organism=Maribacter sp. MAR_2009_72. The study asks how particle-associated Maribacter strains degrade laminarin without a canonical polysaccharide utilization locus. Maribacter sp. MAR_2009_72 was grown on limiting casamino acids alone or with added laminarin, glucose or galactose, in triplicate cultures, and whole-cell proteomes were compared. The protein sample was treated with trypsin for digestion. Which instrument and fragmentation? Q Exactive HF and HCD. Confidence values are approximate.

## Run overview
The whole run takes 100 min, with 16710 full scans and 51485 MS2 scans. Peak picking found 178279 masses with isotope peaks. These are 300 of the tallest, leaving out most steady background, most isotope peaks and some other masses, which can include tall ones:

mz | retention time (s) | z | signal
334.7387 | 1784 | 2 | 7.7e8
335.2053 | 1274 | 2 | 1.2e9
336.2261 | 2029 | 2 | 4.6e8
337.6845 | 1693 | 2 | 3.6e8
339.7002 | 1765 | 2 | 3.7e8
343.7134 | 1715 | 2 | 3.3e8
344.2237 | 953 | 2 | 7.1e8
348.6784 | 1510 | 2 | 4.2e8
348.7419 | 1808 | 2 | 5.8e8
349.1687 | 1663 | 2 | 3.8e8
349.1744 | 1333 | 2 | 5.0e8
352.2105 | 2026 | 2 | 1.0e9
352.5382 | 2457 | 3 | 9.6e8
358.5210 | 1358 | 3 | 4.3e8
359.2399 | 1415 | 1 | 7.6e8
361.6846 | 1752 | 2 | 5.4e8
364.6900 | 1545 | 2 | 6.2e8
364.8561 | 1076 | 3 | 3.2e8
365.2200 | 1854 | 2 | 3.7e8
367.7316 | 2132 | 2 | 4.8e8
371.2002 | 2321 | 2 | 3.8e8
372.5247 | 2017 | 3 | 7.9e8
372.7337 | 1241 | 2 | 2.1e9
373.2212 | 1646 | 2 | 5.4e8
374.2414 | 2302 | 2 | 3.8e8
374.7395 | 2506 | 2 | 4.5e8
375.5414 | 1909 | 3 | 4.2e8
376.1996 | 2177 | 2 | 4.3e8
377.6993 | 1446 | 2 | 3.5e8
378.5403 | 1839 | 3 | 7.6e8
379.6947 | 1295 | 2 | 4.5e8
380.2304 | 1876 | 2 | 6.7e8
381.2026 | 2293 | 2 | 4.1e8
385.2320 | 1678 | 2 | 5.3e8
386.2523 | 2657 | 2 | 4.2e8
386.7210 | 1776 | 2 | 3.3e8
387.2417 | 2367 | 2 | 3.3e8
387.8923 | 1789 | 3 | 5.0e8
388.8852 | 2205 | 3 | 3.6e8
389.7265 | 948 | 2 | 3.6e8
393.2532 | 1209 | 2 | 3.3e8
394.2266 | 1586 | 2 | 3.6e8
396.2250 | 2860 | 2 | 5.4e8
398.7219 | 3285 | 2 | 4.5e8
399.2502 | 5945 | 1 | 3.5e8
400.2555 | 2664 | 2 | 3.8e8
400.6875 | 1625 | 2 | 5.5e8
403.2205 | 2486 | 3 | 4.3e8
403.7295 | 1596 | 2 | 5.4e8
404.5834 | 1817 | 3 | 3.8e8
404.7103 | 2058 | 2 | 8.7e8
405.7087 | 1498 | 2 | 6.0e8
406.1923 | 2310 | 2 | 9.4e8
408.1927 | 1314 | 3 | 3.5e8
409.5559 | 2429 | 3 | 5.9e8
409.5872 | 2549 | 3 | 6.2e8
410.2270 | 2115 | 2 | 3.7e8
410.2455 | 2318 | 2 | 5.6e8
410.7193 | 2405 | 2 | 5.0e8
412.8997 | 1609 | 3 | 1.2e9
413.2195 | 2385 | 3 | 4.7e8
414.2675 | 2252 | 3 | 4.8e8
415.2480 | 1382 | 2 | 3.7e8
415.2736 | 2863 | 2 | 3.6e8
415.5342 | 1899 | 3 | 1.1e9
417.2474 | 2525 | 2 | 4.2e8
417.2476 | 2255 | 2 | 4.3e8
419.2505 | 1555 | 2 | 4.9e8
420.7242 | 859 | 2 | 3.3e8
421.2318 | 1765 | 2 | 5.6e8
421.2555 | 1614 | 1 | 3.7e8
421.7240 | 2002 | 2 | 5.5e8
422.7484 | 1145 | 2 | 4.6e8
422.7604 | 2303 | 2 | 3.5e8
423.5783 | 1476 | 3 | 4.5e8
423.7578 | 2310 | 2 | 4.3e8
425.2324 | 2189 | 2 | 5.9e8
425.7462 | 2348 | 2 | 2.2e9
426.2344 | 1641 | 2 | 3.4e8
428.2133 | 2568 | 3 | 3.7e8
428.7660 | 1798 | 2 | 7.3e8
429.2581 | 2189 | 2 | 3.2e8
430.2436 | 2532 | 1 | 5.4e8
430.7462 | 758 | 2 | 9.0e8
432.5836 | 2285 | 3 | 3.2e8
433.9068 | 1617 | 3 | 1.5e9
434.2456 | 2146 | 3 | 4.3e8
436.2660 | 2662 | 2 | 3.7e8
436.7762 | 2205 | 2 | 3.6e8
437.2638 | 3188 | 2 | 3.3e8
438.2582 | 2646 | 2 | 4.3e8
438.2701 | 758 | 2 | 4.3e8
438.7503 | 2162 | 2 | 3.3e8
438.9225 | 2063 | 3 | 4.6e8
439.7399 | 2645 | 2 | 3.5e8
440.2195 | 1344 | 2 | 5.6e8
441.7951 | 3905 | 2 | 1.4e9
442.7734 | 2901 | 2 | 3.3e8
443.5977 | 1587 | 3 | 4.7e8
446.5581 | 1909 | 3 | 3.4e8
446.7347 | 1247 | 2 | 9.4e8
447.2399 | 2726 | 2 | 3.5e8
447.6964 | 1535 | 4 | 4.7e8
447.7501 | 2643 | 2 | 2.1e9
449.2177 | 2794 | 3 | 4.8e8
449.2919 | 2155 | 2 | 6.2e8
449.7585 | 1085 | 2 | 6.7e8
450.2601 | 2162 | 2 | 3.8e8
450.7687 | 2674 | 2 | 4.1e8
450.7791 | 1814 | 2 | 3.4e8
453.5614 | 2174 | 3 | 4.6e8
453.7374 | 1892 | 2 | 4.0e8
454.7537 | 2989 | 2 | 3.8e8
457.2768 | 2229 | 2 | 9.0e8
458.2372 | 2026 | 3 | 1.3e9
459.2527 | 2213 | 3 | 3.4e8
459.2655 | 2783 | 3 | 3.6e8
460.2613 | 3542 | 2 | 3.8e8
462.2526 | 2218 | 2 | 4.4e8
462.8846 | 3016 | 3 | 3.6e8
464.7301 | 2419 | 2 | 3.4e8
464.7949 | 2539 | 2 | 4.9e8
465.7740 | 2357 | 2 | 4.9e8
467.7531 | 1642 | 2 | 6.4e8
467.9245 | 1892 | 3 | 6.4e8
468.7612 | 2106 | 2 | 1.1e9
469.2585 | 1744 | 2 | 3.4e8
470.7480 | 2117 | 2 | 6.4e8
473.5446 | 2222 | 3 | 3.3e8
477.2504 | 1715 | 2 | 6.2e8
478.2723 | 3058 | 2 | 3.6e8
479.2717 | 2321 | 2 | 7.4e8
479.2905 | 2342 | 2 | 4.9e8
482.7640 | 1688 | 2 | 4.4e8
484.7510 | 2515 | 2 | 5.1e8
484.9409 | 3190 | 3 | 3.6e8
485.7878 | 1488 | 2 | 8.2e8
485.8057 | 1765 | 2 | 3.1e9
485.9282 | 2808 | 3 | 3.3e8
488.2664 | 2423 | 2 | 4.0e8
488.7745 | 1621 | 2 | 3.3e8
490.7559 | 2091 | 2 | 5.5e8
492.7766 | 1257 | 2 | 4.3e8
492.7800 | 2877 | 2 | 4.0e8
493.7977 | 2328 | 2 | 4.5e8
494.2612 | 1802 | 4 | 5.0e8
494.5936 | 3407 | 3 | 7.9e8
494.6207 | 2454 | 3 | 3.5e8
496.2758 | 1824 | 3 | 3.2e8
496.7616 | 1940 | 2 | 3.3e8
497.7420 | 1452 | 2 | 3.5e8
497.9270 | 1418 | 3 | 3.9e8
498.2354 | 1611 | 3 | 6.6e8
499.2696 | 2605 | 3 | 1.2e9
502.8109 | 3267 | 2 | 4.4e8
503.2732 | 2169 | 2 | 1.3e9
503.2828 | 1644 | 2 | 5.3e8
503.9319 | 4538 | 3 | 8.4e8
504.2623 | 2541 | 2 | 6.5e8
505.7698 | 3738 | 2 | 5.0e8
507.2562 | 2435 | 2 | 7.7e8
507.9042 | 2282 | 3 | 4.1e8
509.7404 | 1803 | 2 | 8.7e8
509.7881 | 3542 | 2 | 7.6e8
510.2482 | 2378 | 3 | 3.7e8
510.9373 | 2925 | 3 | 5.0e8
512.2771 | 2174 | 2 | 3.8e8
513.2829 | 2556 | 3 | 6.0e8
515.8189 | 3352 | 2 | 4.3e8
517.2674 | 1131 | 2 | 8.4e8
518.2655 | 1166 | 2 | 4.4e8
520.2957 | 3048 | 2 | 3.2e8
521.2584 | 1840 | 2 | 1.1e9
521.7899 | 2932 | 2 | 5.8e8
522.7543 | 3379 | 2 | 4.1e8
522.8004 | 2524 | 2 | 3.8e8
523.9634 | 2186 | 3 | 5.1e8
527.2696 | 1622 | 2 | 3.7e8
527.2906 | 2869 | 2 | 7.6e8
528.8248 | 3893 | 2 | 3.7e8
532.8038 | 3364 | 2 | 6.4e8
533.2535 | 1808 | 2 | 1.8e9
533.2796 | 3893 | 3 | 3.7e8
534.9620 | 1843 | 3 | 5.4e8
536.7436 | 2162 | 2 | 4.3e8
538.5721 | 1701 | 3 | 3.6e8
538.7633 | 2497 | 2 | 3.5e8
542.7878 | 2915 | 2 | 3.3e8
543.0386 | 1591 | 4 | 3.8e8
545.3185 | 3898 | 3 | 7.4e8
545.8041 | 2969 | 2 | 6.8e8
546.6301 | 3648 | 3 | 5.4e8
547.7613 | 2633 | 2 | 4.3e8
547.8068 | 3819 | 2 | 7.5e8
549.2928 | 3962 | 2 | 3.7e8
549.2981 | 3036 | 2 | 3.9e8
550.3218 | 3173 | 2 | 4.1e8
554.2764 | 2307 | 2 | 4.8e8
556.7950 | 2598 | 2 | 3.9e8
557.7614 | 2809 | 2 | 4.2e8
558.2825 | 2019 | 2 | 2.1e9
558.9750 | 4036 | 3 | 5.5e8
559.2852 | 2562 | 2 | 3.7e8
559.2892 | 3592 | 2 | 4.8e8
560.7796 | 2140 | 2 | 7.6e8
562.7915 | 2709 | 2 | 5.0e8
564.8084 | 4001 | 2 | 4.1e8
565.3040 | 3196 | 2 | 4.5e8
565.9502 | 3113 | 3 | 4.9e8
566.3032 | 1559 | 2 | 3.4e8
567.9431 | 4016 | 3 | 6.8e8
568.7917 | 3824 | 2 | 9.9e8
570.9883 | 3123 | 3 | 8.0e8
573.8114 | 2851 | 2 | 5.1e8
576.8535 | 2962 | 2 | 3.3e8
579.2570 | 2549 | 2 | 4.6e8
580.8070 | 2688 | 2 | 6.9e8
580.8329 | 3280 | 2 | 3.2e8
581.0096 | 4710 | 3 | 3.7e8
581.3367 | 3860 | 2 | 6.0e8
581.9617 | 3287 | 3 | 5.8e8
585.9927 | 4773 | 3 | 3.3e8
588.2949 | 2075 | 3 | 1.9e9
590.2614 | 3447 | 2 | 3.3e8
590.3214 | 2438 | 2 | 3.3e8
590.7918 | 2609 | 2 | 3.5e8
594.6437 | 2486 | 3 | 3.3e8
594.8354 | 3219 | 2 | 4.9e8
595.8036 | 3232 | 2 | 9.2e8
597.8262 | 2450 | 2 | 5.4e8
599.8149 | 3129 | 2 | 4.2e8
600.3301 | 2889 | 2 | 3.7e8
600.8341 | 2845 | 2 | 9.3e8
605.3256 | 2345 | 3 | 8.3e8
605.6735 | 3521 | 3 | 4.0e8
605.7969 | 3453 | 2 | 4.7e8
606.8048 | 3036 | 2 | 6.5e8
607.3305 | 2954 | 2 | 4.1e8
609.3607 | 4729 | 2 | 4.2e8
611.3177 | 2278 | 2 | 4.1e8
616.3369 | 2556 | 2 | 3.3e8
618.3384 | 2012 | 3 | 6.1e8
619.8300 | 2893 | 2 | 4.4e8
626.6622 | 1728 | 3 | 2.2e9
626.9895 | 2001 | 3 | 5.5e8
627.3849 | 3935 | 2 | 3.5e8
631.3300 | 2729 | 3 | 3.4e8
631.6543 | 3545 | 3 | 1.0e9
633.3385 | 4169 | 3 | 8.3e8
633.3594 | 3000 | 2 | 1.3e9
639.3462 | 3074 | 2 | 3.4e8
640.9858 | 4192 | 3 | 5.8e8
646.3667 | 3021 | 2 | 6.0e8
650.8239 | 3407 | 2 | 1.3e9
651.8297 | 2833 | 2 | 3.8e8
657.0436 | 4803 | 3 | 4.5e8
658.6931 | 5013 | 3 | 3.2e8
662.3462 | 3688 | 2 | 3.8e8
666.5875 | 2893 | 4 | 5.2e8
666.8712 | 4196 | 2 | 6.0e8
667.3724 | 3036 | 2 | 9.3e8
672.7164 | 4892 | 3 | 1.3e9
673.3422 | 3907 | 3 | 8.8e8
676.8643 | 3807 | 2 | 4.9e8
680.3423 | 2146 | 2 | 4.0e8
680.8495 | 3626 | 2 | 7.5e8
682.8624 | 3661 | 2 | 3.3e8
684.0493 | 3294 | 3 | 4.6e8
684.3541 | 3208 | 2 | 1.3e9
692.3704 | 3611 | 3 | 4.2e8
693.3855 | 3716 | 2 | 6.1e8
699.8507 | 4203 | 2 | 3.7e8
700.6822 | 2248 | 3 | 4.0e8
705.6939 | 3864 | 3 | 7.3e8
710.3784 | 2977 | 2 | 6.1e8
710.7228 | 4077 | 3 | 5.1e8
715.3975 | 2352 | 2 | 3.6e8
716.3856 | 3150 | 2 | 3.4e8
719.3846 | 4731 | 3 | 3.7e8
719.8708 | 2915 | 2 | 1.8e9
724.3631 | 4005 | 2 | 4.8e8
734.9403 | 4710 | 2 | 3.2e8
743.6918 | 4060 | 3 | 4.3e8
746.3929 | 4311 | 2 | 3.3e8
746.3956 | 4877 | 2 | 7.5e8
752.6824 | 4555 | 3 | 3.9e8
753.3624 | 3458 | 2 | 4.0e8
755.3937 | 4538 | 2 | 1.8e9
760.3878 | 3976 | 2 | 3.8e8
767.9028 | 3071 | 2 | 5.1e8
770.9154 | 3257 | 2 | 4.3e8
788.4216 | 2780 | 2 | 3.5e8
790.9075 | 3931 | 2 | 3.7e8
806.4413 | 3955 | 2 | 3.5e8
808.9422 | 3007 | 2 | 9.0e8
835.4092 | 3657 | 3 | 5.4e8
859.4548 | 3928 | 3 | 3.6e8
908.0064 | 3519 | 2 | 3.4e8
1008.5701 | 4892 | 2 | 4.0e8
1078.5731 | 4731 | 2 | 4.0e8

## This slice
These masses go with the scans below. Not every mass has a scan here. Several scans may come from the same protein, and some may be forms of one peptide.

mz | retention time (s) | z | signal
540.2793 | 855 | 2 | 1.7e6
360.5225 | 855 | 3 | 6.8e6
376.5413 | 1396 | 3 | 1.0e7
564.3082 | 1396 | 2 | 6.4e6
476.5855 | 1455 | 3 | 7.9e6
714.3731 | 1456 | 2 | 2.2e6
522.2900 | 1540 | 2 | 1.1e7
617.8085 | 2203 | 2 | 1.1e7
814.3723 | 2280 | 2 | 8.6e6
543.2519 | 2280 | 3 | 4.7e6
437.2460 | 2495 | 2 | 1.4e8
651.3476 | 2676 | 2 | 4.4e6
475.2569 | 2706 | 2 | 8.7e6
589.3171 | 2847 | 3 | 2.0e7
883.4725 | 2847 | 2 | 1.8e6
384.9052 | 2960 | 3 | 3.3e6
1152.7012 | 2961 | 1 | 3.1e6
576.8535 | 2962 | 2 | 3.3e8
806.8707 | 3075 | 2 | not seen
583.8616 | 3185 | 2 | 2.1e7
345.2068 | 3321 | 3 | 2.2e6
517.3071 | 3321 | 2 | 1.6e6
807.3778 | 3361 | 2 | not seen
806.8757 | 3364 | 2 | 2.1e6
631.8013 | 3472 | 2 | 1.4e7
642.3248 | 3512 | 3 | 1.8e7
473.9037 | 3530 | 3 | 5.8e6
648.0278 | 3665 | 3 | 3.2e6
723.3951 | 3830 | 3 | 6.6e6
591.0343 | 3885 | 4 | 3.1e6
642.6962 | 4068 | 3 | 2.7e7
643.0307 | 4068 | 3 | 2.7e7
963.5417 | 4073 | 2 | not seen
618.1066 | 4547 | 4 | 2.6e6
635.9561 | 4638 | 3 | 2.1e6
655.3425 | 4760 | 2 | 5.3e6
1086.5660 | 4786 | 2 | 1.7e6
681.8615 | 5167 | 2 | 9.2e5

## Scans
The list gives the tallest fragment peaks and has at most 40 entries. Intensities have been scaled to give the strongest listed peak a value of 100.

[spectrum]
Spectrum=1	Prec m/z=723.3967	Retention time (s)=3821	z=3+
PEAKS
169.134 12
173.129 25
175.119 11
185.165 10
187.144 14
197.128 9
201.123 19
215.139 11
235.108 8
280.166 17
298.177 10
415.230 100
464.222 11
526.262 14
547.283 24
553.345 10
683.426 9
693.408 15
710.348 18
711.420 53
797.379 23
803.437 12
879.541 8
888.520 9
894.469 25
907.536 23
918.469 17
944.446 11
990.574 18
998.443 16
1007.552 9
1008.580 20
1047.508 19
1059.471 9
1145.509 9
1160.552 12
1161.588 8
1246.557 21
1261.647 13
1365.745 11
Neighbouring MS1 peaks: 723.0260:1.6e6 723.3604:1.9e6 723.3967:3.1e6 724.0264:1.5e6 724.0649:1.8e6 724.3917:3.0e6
Fragment assignments:
415.230 → y4
803.437 → y7 +FLQ
918.469 → y8 +D
1047.508 → y9 +E
1261.647 → y11 +TI
553.345 → b5
711.420 → b7 +GT
907.536 → b9 +PV
1008.580 → b10 +T
1365.745 → b13 +IED
526.262 → y5-17
693.408 → b7-18
990.574 → b10-18
879.541 → a9
169.134 → int(PV-28)
173.129 → int(VT-28)
187.144 → int(TI-28)
197.128 → int(PV)
201.123 → int(VT)
215.139 → int(TI)
280.166 → int(VTP-18)
298.177 → int(VTP)
Possible identities:
#1 RVTPVGTPVTIEDFLQPGNK - 0.90

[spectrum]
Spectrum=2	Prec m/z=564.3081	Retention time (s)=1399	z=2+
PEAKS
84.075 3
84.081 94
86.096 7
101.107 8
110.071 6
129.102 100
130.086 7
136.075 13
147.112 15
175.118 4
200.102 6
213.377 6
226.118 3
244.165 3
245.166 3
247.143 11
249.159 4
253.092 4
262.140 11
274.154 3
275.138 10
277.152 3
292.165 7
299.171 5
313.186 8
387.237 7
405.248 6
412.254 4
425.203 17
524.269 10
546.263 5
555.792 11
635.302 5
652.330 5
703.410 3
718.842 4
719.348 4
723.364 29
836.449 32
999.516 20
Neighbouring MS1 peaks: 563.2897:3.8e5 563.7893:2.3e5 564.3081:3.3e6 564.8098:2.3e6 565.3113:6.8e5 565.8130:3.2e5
Fragment assignments:
147.112 → y1 +K
262.140 → y2 +D
425.203 → y3 +Y
524.269 → y4 +V
652.330 → y5 +Q
723.364 → y6 +A
836.449 → y7 +I
999.516 → y8 +Y
292.165 → b2 +KY
405.248 → b3 +I
703.410 → b6 +AQV
129.102 → y1-18
130.086 → y1-17
635.302 → y5-17
274.154 → b2-18
275.138 → b2-17
387.237 → b3-18
101.107 → a1
555.792 → precursor-17^2+
200.102 → int(AQ)
249.159 → int(YI-28)
277.152 → int(YI)
299.171 → int(AQV)
313.186 → int(IAQ)
412.254 → int(IAQV)
84.081 → immonium K-17
86.096 → immonium L/I
136.075 → immonium Y
Possible identities:
#1 KYIAQVYDK - 0.99

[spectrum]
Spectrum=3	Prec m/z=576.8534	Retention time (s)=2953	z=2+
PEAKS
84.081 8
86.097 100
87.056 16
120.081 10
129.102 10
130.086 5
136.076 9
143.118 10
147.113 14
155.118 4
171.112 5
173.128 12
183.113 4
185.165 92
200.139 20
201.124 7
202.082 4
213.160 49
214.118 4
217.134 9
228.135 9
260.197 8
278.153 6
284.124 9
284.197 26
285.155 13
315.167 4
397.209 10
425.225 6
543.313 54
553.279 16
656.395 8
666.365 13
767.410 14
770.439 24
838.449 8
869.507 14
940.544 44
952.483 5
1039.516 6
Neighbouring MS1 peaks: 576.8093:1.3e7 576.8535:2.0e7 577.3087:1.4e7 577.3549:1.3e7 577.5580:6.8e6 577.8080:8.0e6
Fragment assignments:
147.113 → y1 +K
260.197 → y2 +I
543.313 → y5 +PGE
656.395 → y6 +L
770.439 → y7 +N
869.507 → y8 +V
940.544 → y9 +A
213.160 → b2 +VI
284.197 → b3 +A
129.102 → y1-18
130.086 → y1-17
185.165 → a2
143.118 → int(AV-28)
171.112 → int(AV)
200.139 → int(NL-28)
214.118 → int(VN)
228.135 → int(NL)
284.124 → int(PGE)
285.155 → int(AVN)
397.209 → int(LPGE)
84.081 → immonium K-17
86.097 → immonium L/I
87.056 → immonium N
Possible identities:
#1 VIAVNLPGEIK - 0.99
Another precursor seems to contribute: LSNATLGAFMK (2+), giving b2 201.124, y2 278.153, b3 315.167, y3 425.225, y5 553.279, y6 666.365, y7 767.410, y8 838.449, y10 1039.516

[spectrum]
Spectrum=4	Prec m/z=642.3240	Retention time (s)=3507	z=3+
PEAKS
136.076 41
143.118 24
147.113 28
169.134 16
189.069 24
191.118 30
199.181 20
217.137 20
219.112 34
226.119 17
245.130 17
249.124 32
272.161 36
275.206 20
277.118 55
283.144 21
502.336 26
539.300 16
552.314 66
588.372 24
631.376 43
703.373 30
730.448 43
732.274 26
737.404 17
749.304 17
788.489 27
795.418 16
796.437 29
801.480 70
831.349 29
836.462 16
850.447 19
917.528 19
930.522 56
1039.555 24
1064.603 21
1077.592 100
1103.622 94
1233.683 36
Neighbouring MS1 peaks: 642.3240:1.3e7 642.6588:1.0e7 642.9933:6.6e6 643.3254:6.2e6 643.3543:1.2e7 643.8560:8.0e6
Fragment assignments:
147.113 → y1 +K
275.206 → y2 +K
502.336 → y4 +NL
631.376 → y5 +E
730.448 → y6 +V
801.480 → y7 +A
930.522 → y8 +E
1077.592 → y9 +F
539.300 → y9^2+
1233.683 → y11 +GV
795.418 → y14^2+ +NNQ
189.069 → b2 +MG
749.304 → b7
732.274 → b7-17
831.349 → b8-17
249.124 → int(FE-28)
277.118 → int(FE)
Possible identities:
#1 MGFNNQGVFEAVENLKK - 0.99
Another precursor seems to contribute: FAFETVIVQTK (2+), giving b2 219.112, y5 588.372, y7 788.489, y8 917.528, y9 1064.603

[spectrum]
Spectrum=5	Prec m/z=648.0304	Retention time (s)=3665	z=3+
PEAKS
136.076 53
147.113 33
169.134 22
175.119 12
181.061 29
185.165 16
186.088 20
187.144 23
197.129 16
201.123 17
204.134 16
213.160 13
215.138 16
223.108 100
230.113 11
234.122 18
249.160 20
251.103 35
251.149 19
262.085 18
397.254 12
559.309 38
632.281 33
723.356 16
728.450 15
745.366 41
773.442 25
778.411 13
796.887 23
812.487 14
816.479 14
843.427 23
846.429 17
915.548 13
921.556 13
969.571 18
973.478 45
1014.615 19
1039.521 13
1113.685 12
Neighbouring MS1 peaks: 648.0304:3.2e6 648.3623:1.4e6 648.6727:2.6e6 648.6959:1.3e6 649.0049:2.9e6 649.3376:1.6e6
Fragment assignments:
147.113 → y1 +K
204.134 → y2 +G
816.479 → y7
915.548 → y8 +V
1014.615 → y9 +V
1113.685 → y10 +V
812.487 → y16^2+
262.085 → b2 +NM[+15.9949]
Possible identities:
#1 NM[+15.9949]GPAGATLVVVKEEILGK - 0.99

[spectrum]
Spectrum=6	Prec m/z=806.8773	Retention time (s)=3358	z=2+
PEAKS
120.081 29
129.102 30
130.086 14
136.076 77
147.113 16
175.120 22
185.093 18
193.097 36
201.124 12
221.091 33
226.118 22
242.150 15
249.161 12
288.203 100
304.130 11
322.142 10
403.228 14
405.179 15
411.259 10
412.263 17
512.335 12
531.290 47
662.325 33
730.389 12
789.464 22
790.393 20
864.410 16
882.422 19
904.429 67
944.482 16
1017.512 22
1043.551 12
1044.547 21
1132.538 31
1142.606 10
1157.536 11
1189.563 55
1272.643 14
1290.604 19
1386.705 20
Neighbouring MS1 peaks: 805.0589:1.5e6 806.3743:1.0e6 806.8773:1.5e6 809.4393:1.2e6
Fragment assignments:
175.120 → y1 +R
288.203 → y2 +L
403.228 → y3 +D
531.290 → y5 +GA
662.325 → y6 +M
790.393 → y7 +Q
904.429 → y8 +N
1017.512 → y9 +L
1132.538 → y10 +D
1189.563 → y11 +G
1290.604 → y12 +T
221.091 → b2 +GY
322.142 → b3 +T
304.130 → b3-18
405.179 → b4-18
193.097 → a2
136.076 → immonium Y
Possible identities:
#1 GYTTGDLNQMGADLR isolated at M+1 - 0.99

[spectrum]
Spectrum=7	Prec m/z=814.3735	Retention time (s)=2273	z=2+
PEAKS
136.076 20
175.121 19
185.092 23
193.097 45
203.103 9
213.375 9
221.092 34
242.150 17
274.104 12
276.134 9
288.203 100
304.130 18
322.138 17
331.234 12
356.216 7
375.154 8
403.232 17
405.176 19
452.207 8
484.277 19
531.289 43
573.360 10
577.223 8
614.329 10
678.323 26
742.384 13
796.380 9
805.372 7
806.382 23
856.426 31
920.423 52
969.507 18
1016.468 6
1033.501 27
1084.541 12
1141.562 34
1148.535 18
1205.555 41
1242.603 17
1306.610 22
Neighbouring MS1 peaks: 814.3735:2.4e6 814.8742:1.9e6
Fragment assignments:
175.121 → y1 +R
288.203 → y2 +L
403.232 → y3 +D
531.289 → y5 +GA
678.323 → y6 +M[+15.9949]
806.382 → y7 +Q
920.423 → y8 +N
1033.501 → y9 +L
1148.535 → y10 +D
1205.555 → y11 +G
1306.610 → y12 +T
221.092 → b2 +GY
322.138 → b3 +T
614.329 → y6-64
742.384 → y7-64
856.426 → y8-64
452.207 → y8-17^2+
969.507 → y9-64
1016.468 → y9-17
1084.541 → y10-64
1141.562 → y11-64
1242.603 → y12-64
304.130 → b3-18
405.176 → b4-18
577.223 → b6-18
193.097 → a2
805.372 → precursor-18^2+
185.092 → int(TT-18)
203.103 → int(TT)
274.104 → int(TGD)
375.154 → int(TTGD)
136.076 → immonium Y
Possible identities:
#1 GYTTGDLNQM[+15.9949]GADLR - 0.99

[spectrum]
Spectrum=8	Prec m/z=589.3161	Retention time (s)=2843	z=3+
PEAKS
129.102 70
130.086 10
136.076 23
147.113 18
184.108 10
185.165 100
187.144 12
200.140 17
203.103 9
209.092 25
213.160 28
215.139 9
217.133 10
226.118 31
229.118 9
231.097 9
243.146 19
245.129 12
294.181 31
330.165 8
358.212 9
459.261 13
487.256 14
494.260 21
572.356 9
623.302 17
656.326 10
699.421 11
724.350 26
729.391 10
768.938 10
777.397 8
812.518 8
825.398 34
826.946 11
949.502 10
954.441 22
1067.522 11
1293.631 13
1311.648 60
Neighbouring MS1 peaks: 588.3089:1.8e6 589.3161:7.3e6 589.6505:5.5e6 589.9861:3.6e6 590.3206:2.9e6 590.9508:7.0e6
Fragment assignments:
147.113 → y1 +K
294.181 → y2 +F
494.260 → y4 +AE
623.302 → y5 +E
724.350 → y6 +T
825.398 → y7 +T
954.441 → y8 +E
1067.522 → y9 +L
1311.648 → y11 +PF
656.326 → y11^2+
777.397 → y13^2+ +NK
213.160 → b2 +LV
699.421 → b6
129.102 → y1-18
130.086 → y1-17
1293.631 → y11-18
185.165 → a2
203.103 → int(TT)
217.133 → int(PF-28)
231.097 → int(ET)
243.146 → int(NK)
245.129 → int(PF)
358.212 → int(PFL)
487.256 → int(PFLE)
Possible identities:
#1 LVNKPFLETTEAEFK - 0.99

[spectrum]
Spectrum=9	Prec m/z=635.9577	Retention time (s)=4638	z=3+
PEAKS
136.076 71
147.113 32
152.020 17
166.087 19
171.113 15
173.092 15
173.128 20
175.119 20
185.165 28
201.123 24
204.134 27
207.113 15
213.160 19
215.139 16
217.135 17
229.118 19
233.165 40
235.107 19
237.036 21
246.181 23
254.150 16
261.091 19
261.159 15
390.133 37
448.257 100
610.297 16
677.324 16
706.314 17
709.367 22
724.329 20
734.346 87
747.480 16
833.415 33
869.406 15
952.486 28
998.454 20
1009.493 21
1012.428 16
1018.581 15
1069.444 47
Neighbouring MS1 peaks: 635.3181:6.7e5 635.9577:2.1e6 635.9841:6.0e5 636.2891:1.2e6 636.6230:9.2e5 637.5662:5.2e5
Fragment assignments: -
Possible identities: no reliable match

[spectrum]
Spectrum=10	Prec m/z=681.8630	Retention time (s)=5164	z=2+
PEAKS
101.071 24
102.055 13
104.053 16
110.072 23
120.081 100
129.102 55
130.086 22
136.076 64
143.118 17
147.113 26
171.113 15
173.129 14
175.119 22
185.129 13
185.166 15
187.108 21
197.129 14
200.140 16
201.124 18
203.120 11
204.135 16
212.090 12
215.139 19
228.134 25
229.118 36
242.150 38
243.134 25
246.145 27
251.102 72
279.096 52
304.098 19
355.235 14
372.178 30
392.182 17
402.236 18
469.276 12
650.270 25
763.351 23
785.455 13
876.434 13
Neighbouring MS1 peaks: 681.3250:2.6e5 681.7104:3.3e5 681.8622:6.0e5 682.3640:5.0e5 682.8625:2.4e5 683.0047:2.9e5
Fragment assignments:
246.145 → y2 +NL
279.096 → b2 +DY
392.182 → b3 +I
650.270 → b5 +EE
763.351 → b6 +L
876.434 → b7 +L
228.134 → y2-18
229.118 → y2-17
469.276 → y4-18
251.102 → a2
355.235 → int(LLQ)
372.178 → int(IEE)
101.071 → immonium Q
102.055 → immonium E
136.076 → immonium Y
Possible identities:
#1 DYIEELLQLNL - 0.99

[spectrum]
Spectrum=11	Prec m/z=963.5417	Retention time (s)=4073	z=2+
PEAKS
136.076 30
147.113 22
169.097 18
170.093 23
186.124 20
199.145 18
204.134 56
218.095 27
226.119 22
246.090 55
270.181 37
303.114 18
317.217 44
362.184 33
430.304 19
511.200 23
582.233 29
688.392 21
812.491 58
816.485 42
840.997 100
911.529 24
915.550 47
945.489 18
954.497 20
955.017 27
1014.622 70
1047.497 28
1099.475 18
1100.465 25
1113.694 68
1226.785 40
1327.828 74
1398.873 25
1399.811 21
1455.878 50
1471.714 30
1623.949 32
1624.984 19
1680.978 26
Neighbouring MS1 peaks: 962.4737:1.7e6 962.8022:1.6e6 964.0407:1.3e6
Relative to scan 5, this peptide measures about 16.00 Da lighter. Recurring here: scan 5's y1, y2, y7, y8, y9, y10 and y16^2+. Moved by the same mass: that scan's b2 to 246.090.
Fragment assignments:
147.113 → y1 +K
204.134 → y2 +G
317.217 → y3 +L
430.304 → y4 +I
688.392 → y6 +EE
816.485 → y7 +K
915.550 → y8 +V
1014.622 → y9 +V
1113.694 → y10 +V
1226.785 → y11 +L
1327.828 → y12 +T
1398.873 → y13 +A
1455.878 → y14 +G
1623.949 → y16 +PA
812.491 → y16^2+
1680.978 → y17 +G
840.997 → y17^2+
246.090 → b2 +NM
303.114 → b3 +G
186.124 → y2-18
511.200 → b6-17
582.233 → b7-17
218.095 → a2
955.017 → precursor-17^2+
169.097 → int(PA)
199.145 → int(VV)
226.119 → int(GPA)
Possible identities:
#1 NMGPAGATLVVVKEEILGK - 0.99

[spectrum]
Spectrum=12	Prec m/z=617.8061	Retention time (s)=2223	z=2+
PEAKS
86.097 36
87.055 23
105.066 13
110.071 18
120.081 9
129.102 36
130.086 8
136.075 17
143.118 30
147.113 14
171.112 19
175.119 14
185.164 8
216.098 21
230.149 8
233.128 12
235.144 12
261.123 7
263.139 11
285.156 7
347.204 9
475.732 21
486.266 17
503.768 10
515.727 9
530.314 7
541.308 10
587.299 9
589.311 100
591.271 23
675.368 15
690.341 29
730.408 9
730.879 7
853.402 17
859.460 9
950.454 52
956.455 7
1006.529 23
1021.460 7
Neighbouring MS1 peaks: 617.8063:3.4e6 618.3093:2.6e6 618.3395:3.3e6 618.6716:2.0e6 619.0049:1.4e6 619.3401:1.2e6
Fragment assignments:
175.119 → y1 +R
347.204 → y3 +TA
591.271 → y5 +ED
690.341 → y6 +V
853.402 → y7 +Y
950.454 → y8 +P
475.732 → y8^2+
171.112 → b2 +GL
285.156 → b3 +N
143.118 → a2
86.097 → immonium L/I
87.055 → immonium N
136.075 → immonium Y
Possible identities:
#1 GLNPYVEDTAR - 0.99

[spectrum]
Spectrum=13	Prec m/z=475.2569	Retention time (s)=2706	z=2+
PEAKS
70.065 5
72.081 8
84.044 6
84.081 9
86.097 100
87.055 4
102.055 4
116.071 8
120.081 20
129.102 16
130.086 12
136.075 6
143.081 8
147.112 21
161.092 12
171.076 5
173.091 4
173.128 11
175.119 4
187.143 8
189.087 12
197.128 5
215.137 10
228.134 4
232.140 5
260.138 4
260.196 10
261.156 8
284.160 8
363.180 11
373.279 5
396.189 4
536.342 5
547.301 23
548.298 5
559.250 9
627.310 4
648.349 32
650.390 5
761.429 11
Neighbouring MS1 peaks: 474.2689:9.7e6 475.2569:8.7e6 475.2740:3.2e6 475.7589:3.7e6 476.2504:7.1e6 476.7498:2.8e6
Fragment assignments:
175.119 → y1 +R
232.140 → y2 +G
363.180 → y3 +M
547.301 → y5 +AI
648.349 → y6 +T
761.429 → y7 +L
189.087 → b2 +ST
171.076 → b2-18
284.160 → b3-18
161.092 → a2
173.091 → int(TA)
187.143 → int(TL-28)
197.128 → int(TL-18)
215.137 → int(TL)
86.097 → immonium L/I
Possible identities:
#1 STLTAIMGR - 0.85
#2 something else - 0.15
Source protein: Gfo/Idh/MocA family oxidoreductase (V1I91_04490, A0ABU7IQR7, Maribacter cobaltidurans)

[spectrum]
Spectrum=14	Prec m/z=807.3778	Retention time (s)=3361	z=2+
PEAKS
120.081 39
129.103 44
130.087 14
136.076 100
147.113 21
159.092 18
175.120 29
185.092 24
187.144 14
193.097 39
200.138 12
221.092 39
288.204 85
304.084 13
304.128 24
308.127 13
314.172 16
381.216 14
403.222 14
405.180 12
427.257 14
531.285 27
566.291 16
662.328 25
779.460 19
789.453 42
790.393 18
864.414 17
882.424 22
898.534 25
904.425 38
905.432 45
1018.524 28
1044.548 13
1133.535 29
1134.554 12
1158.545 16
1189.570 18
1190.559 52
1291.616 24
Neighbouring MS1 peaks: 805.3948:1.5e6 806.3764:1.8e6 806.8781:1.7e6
Fragment assignments:
175.120 → y1 +R
288.204 → y2 +L
531.285 → y5 +GAD
662.328 → y6 +M
790.393 → y7 +Q
904.425 → y8 +N
1189.570 → y11 +GDL
221.092 → b2 +GY
304.128 → b3-18
405.180 → b4-18
193.097 → a2
136.076 → immonium Y
905.432 → y8 M+1
Possible identities:
#1 GYTTGDLNQMGADLR isolated at M+2 - 0.98

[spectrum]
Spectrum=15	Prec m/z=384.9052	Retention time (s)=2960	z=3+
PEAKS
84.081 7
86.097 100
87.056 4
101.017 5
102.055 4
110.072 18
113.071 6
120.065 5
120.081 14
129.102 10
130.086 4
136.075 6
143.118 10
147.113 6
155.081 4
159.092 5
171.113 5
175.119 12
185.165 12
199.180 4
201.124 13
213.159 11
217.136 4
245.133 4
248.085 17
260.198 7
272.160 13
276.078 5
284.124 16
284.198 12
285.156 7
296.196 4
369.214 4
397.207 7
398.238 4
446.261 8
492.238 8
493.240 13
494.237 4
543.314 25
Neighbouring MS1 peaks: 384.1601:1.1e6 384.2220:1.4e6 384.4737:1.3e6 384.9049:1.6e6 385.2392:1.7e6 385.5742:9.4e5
The same neutral mass as scan 3, in a different charge state and at about the same time. The peaks in common include that scan's b2, b3, y1, y2 and y5.
Fragment assignments:
147.113 → y1 +K
260.198 → y2 +I
446.261 → y4 +GE
543.314 → y5 +P
272.160 → y5^2+
213.159 → b2 +VI
284.198 → b3 +A
129.102 → y1-18
130.086 → y1-17
185.165 → a2
143.118 → int(AV-28)
155.081 → int(PG)
171.113 → int(AV)
284.124 → int(PGE)
285.156 → int(AVN)
397.207 → int(LPGE)
398.238 → int(IAVN)
84.081 → immonium K-17
86.097 → immonium L/I
87.056 → immonium N
102.055 → immonium E
Possible identities:
#1 VIAVNLPGEIK - 0.99

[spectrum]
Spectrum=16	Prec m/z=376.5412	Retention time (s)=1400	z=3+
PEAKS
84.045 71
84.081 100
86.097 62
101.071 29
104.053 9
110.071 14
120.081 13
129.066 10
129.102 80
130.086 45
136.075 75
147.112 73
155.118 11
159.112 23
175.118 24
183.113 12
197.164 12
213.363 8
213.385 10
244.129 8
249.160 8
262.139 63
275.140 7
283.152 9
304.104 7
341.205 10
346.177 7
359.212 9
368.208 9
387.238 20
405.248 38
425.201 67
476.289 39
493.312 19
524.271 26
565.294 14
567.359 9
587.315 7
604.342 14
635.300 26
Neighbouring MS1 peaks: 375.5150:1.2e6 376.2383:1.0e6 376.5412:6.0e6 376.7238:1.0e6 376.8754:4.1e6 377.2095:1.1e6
The same neutral mass as scan 2, at another charge and at about the same time. The peaks in common include scan 2's b3, y1, y2, y3 and y4.
Fragment assignments:
147.112 → y1 +K
262.139 → y2 +D
425.201 → y3 +Y
524.271 → y4 +V
405.248 → b3 +KYI
476.289 → b4 +A
604.342 → b5 +Q
129.102 → y1-18
130.086 → y1-17
244.129 → y2-18
635.300 → y5-17
275.140 → b2-17
387.238 → b3-18
587.315 → b5-17
84.045 → immonium Q-17
84.081 → immonium K-17
86.097 → immonium L/I
101.071 → immonium Q
136.075 → immonium Y
Possible identities:
#1 KYIAQVYDK - 0.99

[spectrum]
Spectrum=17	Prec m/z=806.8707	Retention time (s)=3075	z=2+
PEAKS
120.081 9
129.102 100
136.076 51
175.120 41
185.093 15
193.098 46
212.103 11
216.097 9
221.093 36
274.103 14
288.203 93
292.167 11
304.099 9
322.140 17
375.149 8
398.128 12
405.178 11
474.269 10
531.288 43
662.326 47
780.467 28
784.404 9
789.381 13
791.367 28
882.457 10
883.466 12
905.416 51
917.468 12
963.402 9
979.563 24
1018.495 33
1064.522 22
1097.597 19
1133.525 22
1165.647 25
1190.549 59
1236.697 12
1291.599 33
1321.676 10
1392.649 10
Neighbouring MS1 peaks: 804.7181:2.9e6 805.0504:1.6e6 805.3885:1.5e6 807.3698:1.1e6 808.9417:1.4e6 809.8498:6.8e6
Against scan 7, the neutral mass is about 15.01 Da lighter. Recurring here: scan 7's b2, b3, y1, y2 and y5. Shifted by that mass: scan 7's y7 to 791.367, y8 to 905.416, y9 to 1018.495, y10 to 1133.525, y11 to 1190.549.
Fragment assignments:
175.120 → y1 +R
288.203 → y2 +L
474.269 → y4 +AD
531.288 → y5 +G
662.326 → y6 +M
791.367 → y7 +Q[+0.9840]
905.416 → y8 +N
1018.495 → y9 +L
1133.525 → y10 +D
1190.549 → y11 +G
1291.599 → y12 +T
1392.649 → y13 +T
221.093 → b2 +GY
322.140 → b3 +T
405.178 → b4-18
193.098 → a2
274.103 → int(TGD)
375.149 → int(TTGD)
136.076 → immonium Y
Possible identities:
#1 GYTTGDLNQ[+0.9840]MGADLR - 0.95

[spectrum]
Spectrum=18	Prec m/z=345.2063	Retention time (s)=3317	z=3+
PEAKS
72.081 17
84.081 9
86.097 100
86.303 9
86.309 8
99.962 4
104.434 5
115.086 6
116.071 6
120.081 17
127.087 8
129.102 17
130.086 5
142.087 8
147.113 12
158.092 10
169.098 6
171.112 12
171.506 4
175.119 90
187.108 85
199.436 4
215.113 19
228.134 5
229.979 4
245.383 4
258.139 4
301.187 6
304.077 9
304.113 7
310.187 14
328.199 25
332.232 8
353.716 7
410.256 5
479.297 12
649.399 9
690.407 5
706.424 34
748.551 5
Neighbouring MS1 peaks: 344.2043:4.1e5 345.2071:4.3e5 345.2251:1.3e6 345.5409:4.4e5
Fragment assignments:
147.113 → y1 +K
332.232 → y3 +GK
479.297 → y4 +F
649.399 → y6 +GL
706.424 → y7 +G
353.716 → y7^2+
410.256 → y8^2+ +L
129.102 → y1-18
130.086 → y1-17
187.108 → a2
171.112 → int(LG)
228.134 → int(LGG)
72.081 → immonium V
84.081 → immonium K-17
86.097 → immonium L/I
120.081 → immonium F
Possible identities:
#1 DVLGGLFGKK - 0.95

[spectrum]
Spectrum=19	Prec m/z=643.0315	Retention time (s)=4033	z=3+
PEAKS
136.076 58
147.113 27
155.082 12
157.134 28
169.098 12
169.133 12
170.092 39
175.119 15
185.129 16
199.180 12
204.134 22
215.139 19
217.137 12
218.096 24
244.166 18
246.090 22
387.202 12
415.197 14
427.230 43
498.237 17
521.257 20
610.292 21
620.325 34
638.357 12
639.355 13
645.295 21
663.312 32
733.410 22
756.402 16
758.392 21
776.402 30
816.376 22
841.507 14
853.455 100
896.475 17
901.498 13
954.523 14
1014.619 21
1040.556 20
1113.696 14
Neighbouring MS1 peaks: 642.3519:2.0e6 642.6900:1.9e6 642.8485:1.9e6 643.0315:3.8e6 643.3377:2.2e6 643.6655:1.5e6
Fragment assignments:
147.113 → y1 +K
204.134 → y2 +G
1014.619 → y9
1113.696 → y10 +V
246.090 → b2 +NM
853.455 → b17-17^2+
218.096 → a2
Possible identities:
#1 NMGPAGATLVVVKEEILGK isolated at M+1 - 0.75
#2 something else - 0.25

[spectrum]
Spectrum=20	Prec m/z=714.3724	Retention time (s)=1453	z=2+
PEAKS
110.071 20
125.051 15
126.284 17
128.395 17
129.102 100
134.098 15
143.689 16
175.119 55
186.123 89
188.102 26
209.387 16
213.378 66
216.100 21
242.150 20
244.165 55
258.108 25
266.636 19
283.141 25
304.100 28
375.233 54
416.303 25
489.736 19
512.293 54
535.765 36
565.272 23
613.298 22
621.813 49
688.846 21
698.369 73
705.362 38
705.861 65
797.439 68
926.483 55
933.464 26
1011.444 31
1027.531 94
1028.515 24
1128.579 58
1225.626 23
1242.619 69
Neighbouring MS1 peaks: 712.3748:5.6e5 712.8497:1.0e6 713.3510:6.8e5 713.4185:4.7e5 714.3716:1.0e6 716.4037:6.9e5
Fragment assignments:
175.119 → y1 +R
375.233 → y3 +SI
512.293 → y4 +H
698.369 → y5 +W
797.439 → y6 +V
926.483 → y7 +E
1027.531 → y8 +T
1128.579 → y9 +T
1242.619 → y10 +N
621.813 → y10^2+
186.123 → b2 +GK
283.141 → b3-17
613.298 → b6-18
705.362 → precursor-18^2+
705.861 → precursor-17^2+
110.071 → immonium H
Possible identities:
#1 GKNTTEVWHSIR - 0.99

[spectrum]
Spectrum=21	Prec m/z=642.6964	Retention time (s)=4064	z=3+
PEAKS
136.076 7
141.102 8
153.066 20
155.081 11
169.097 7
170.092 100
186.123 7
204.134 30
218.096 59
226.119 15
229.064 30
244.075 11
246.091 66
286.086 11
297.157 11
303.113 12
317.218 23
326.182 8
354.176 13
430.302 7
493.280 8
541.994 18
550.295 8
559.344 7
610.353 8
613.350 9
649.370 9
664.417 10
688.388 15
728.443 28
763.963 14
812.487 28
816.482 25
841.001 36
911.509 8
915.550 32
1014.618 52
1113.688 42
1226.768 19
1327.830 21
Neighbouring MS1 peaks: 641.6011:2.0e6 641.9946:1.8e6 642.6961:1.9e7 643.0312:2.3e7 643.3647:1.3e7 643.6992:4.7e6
Same neutral mass as scan 11, in a different charge state and at about the same time. Recurring here: scan 11's y7, y8, y9, y10, y11, y12, y16^2+ and y17^2+.
Fragment assignments:
204.134 → y2 +GK
317.218 → y3 +L
430.302 → y4 +I
559.344 → y5 +E
688.388 → y6 +E
816.482 → y7 +K
915.550 → y8 +V
1014.618 → y9 +V
1113.688 → y10 +V
1226.768 → y11 +L
1327.830 → y12 +T
664.417 → y12^2+
728.443 → y14^2+ +GA
763.963 → y15^2+ +A
812.487 → y16^2+ +P
541.994 → y16^3+
841.001 → y17^2+ +G
246.091 → b2 +NM
303.113 → b3 +G
186.123 → y2-18
229.064 → b2-17
286.086 → b3-17
218.096 → a2
141.102 → int(PA-28)
155.081 → int(GP)
169.097 → int(PA)
226.119 → int(GPA)
297.157 → int(PAGA)
Possible identities:
#1 NMGPAGATLVVVKEEILGK - 0.99

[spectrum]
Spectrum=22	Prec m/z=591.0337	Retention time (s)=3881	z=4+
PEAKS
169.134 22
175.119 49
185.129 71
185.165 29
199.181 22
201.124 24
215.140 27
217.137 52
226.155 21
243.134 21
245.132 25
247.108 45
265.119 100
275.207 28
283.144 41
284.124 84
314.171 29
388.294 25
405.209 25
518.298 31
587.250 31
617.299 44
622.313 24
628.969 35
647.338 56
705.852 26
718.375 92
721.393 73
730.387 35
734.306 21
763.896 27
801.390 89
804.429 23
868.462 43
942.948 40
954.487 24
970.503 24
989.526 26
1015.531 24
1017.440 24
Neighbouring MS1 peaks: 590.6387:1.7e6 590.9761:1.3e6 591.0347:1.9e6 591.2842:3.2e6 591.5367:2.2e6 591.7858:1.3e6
Fragment assignments:
275.207 → y2 +KK
388.294 → y3 +L
721.393 → y6 +MSD
868.462 → y7 +F
1015.531 → y8 +F
801.390 → y13^2+
942.948 → y16^2+ +PAD
628.969 → y16^3+
185.129 → b2 +AI
314.171 → b3 +E
284.124 → int(PAD)
587.250 → int(PKDMD)
Possible identities:
#1 AIEYPADPKDMDFFMSDLKK - 0.90

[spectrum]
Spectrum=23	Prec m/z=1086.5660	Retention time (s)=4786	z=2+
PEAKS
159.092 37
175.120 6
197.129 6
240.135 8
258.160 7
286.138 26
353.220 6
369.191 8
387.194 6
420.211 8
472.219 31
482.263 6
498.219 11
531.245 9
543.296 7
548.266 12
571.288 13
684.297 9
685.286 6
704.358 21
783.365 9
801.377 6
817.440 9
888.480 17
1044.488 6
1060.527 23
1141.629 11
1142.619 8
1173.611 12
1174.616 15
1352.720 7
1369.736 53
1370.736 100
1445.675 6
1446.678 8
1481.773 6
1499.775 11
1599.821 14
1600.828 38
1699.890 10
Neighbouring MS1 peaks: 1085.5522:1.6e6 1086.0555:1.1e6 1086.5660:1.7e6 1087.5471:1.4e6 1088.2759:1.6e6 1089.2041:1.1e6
Fragment assignments:
420.211 → y4
548.266 → y5 +Q
704.358 → y7 +GV
817.440 → y8 +L
888.480 → y9 +A
1060.527 → y11 +GD
1173.611 → y12 +L
1369.736 → y14 +PV
1599.821 → y16 +TE
286.138 → b3 +DGI
472.219 → b4 +W
571.288 → b5 +V
801.377 → b7 +TE
531.245 → y5-17
783.365 → b7-18
543.296 → a5
197.129 → int(PV)
482.263 → int(PVLGD)
159.092 → immonium W
1174.616 → y12 M+1
1370.736 → y14 M+1
1600.828 → y16 M+1
Possible identities:
#1 DGIWVTEPVLGDALGVQTGDK isolated at M+2 - 0.99

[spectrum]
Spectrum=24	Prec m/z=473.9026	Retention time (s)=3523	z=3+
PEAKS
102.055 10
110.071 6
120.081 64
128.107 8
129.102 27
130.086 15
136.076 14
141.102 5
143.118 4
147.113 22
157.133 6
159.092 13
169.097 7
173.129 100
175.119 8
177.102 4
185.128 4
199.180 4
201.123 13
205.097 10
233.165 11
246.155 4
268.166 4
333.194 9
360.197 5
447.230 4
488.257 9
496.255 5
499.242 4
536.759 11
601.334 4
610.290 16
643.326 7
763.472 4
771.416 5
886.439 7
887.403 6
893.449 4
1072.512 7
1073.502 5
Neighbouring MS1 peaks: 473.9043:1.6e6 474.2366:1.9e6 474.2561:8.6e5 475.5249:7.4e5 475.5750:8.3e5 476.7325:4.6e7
Fragment assignments:
147.113 → y1 +K
333.194 → y2 +W
496.255 → y3 +Y
643.326 → y4 +F
771.416 → y5 +K
886.439 → y6 +D
1072.512 → y8 +GE
536.759 → y8^2+
610.290 → y9^2+ +F
201.123 → b2 +SI
129.102 → y1-18
130.086 → y1-17
499.242 → y7-18^2+
173.129 → a2
177.102 → int(FG-28)
205.097 → int(FG)
102.055 → immonium E
120.081 → immonium F
136.076 → immonium Y
159.092 → immonium W
Possible identities:
#1 SIFGEDKFYWK - 0.99

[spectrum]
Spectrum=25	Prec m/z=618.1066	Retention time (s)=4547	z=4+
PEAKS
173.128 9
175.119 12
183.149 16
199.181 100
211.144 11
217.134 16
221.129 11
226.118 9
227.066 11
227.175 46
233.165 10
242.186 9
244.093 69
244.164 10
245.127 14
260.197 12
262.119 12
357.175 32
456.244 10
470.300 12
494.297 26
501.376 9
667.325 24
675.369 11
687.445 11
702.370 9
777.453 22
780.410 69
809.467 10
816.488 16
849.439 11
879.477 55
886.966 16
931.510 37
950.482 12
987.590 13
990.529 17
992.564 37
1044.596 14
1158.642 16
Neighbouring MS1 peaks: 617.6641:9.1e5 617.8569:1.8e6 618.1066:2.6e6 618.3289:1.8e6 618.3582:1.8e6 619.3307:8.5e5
Fragment assignments: -
Possible identities: none found

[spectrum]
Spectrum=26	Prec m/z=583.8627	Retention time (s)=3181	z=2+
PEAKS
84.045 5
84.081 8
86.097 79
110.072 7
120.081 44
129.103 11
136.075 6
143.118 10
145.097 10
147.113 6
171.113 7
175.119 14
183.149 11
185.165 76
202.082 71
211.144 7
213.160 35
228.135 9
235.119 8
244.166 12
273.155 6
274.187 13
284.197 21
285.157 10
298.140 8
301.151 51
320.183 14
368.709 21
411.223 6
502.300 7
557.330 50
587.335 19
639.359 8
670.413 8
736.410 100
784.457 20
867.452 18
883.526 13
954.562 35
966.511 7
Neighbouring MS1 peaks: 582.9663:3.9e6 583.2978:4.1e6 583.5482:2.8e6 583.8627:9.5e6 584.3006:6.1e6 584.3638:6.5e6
Compared with scan 15, the neutral mass is about 14.02 Da heavier. Recurring here: scan 15's b2, b3 and y1. Moved by the same mass: scan 15's y5 to 557.330.
Fragment assignments:
147.113 → y1 +K
557.330 → y5
670.413 → y6 +L
784.457 → y7 +N
883.526 → y8 +V
954.562 → y9 +A
213.160 → b2 +VI
284.197 → b3 +A
129.103 → y1-18
185.165 → a2
285.157 → int(AVN)
298.140 → int(PGE[+14.0157])
411.223 → int(LPGE[+14.0157])
84.081 → immonium K-17
86.097 → immonium L/I
Possible identities:
#1 VIAVNLPGE[+14.0157]IK - 0.85
#2 something else - 0.15

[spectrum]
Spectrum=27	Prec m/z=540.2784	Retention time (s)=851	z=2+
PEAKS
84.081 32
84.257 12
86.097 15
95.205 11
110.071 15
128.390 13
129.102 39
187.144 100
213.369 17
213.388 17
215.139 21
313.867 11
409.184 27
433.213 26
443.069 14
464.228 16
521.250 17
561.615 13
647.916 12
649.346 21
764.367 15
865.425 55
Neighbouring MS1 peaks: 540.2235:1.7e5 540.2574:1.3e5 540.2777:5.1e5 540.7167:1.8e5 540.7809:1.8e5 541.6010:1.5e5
Fragment assignments:
464.228 → y4
521.250 → y5 +G
649.346 → y6 +K
764.367 → y7 +D
865.425 → y8 +T
433.213 → y8^2+
215.139 → b2 +TI
187.144 → a2
84.081 → immonium K-17
86.097 → immonium L/I
Possible identities:
#1 TITDKGGTMR - 0.99

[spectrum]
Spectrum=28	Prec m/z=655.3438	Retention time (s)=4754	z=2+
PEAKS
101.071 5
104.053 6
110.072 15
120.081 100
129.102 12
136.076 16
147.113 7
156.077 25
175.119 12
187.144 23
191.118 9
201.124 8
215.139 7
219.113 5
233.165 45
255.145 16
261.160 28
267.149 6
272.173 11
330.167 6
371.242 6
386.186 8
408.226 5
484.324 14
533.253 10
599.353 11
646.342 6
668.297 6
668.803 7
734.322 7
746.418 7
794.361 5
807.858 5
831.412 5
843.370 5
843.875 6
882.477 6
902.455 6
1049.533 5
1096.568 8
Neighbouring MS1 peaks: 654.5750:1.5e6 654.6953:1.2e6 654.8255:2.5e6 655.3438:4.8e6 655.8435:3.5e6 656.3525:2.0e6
Fragment assignments:
156.077 → y1 +H
255.145 → y2 +V
386.186 → y3 +M
533.253 → y4 +F
646.342 → y5 +L
831.412 → y7 +NA
902.455 → y8 +A
1049.533 → y9 +F
261.160 → b2 +LF
408.226 → b3 +F
233.165 → a2
191.118 → int(FA-28)
219.113 → int(FA)
104.053 → immonium M
110.072 → immonium H
120.081 → immonium F
Possible identities:
#1 LFFANALFMVH - 0.99

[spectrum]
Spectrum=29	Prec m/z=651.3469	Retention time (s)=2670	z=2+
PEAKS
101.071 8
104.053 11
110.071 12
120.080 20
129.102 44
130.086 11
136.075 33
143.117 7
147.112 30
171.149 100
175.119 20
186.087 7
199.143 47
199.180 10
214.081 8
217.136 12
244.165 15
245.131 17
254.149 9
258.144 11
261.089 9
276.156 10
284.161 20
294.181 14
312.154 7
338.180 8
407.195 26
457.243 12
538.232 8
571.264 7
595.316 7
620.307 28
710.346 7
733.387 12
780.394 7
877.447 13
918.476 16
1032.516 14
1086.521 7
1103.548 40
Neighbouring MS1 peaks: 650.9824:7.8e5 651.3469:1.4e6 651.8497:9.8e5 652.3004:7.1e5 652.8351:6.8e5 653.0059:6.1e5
Fragment assignments:
147.112 → y1 +K
294.181 → y2 +F
457.243 → y3 +Y
620.307 → y4 +Y
733.387 → y5 +I
918.476 → y7 +GQ
1032.516 → y8 +N
1103.548 → y9 +A
199.143 → b2 +VV
129.102 → y1-18
130.086 → y1-17
1086.521 → y9-17
171.149 → a2
186.087 → int(AN)
101.071 → immonium Q
120.080 → immonium F
136.075 → immonium Y
Possible identities:
#1 VVANGQIYYFK - 0.99

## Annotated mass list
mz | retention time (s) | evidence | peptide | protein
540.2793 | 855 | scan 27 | TITDKGGTMR | -
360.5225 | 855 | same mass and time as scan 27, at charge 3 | TITDKGGTMR | -
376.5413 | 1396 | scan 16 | KYIAQVYDK | -
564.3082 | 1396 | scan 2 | KYIAQVYDK | -
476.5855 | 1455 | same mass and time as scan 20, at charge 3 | GKNTTEVWHSIR | -
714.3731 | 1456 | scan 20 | GKNTTEVWHSIR | -
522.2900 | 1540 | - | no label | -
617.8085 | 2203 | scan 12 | GLNPYVEDTAR | -
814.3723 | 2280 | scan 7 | GYTTGDLNQM[+15.9949]GADLR | -
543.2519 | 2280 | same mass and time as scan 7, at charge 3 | GYTTGDLNQM[+15.9949]GADLR | -
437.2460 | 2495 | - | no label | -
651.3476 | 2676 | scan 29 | VVANGQIYYFK | -
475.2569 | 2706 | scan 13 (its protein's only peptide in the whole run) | STLTAIMGR | Gfo/Idh/MocA family oxidoreductase (A0ABU7IQR7) (rests on one peptide)
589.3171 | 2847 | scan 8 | LVNKPFLETTEAEFK | -
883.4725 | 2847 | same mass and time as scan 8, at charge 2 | LVNKPFLETTEAEFK | -
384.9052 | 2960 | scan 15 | VIAVNLPGEIK | -
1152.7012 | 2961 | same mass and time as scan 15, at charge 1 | VIAVNLPGEIK | -
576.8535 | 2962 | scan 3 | VIAVNLPGEIK | -
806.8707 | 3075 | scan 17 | GYTTGDLNQ[+0.9840]MGADLR | -
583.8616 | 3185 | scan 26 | VIAVNLPGE[+14.0157]IK | -
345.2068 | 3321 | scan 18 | DVLGGLFGKK | -
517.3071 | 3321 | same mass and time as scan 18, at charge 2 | DVLGGLFGKK | -
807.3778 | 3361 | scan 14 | GYTTGDLNQMGADLR isolated at M+2 | -
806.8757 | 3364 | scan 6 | GYTTGDLNQMGADLR isolated at M+1 | -
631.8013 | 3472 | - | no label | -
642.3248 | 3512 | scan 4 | MGFNNQGVFEAVENLKK | -
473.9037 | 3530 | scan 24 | SIFGEDKFYWK | -
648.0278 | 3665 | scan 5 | NM[+15.9949]GPAGATLVVVKEEILGK | -
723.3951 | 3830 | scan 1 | RVTPVGTPVTIEDFLQPGNK | -
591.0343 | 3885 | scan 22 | AIEYPADPKDMDFFMSDLKK | -
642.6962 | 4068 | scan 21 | NMGPAGATLVVVKEEILGK | -
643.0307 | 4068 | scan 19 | NMGPAGATLVVVKEEILGK isolated at M+1 (uncertain) | -
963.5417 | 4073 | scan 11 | NMGPAGATLVVVKEEILGK | -
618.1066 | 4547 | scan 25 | no label | -
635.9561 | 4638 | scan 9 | no label | -
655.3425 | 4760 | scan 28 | LFFANALFMVH | -
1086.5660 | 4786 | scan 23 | DGIWVTEPVLGDALGVQTGDK isolated at M+2 | -
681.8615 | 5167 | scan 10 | DYIEELLQLNL | -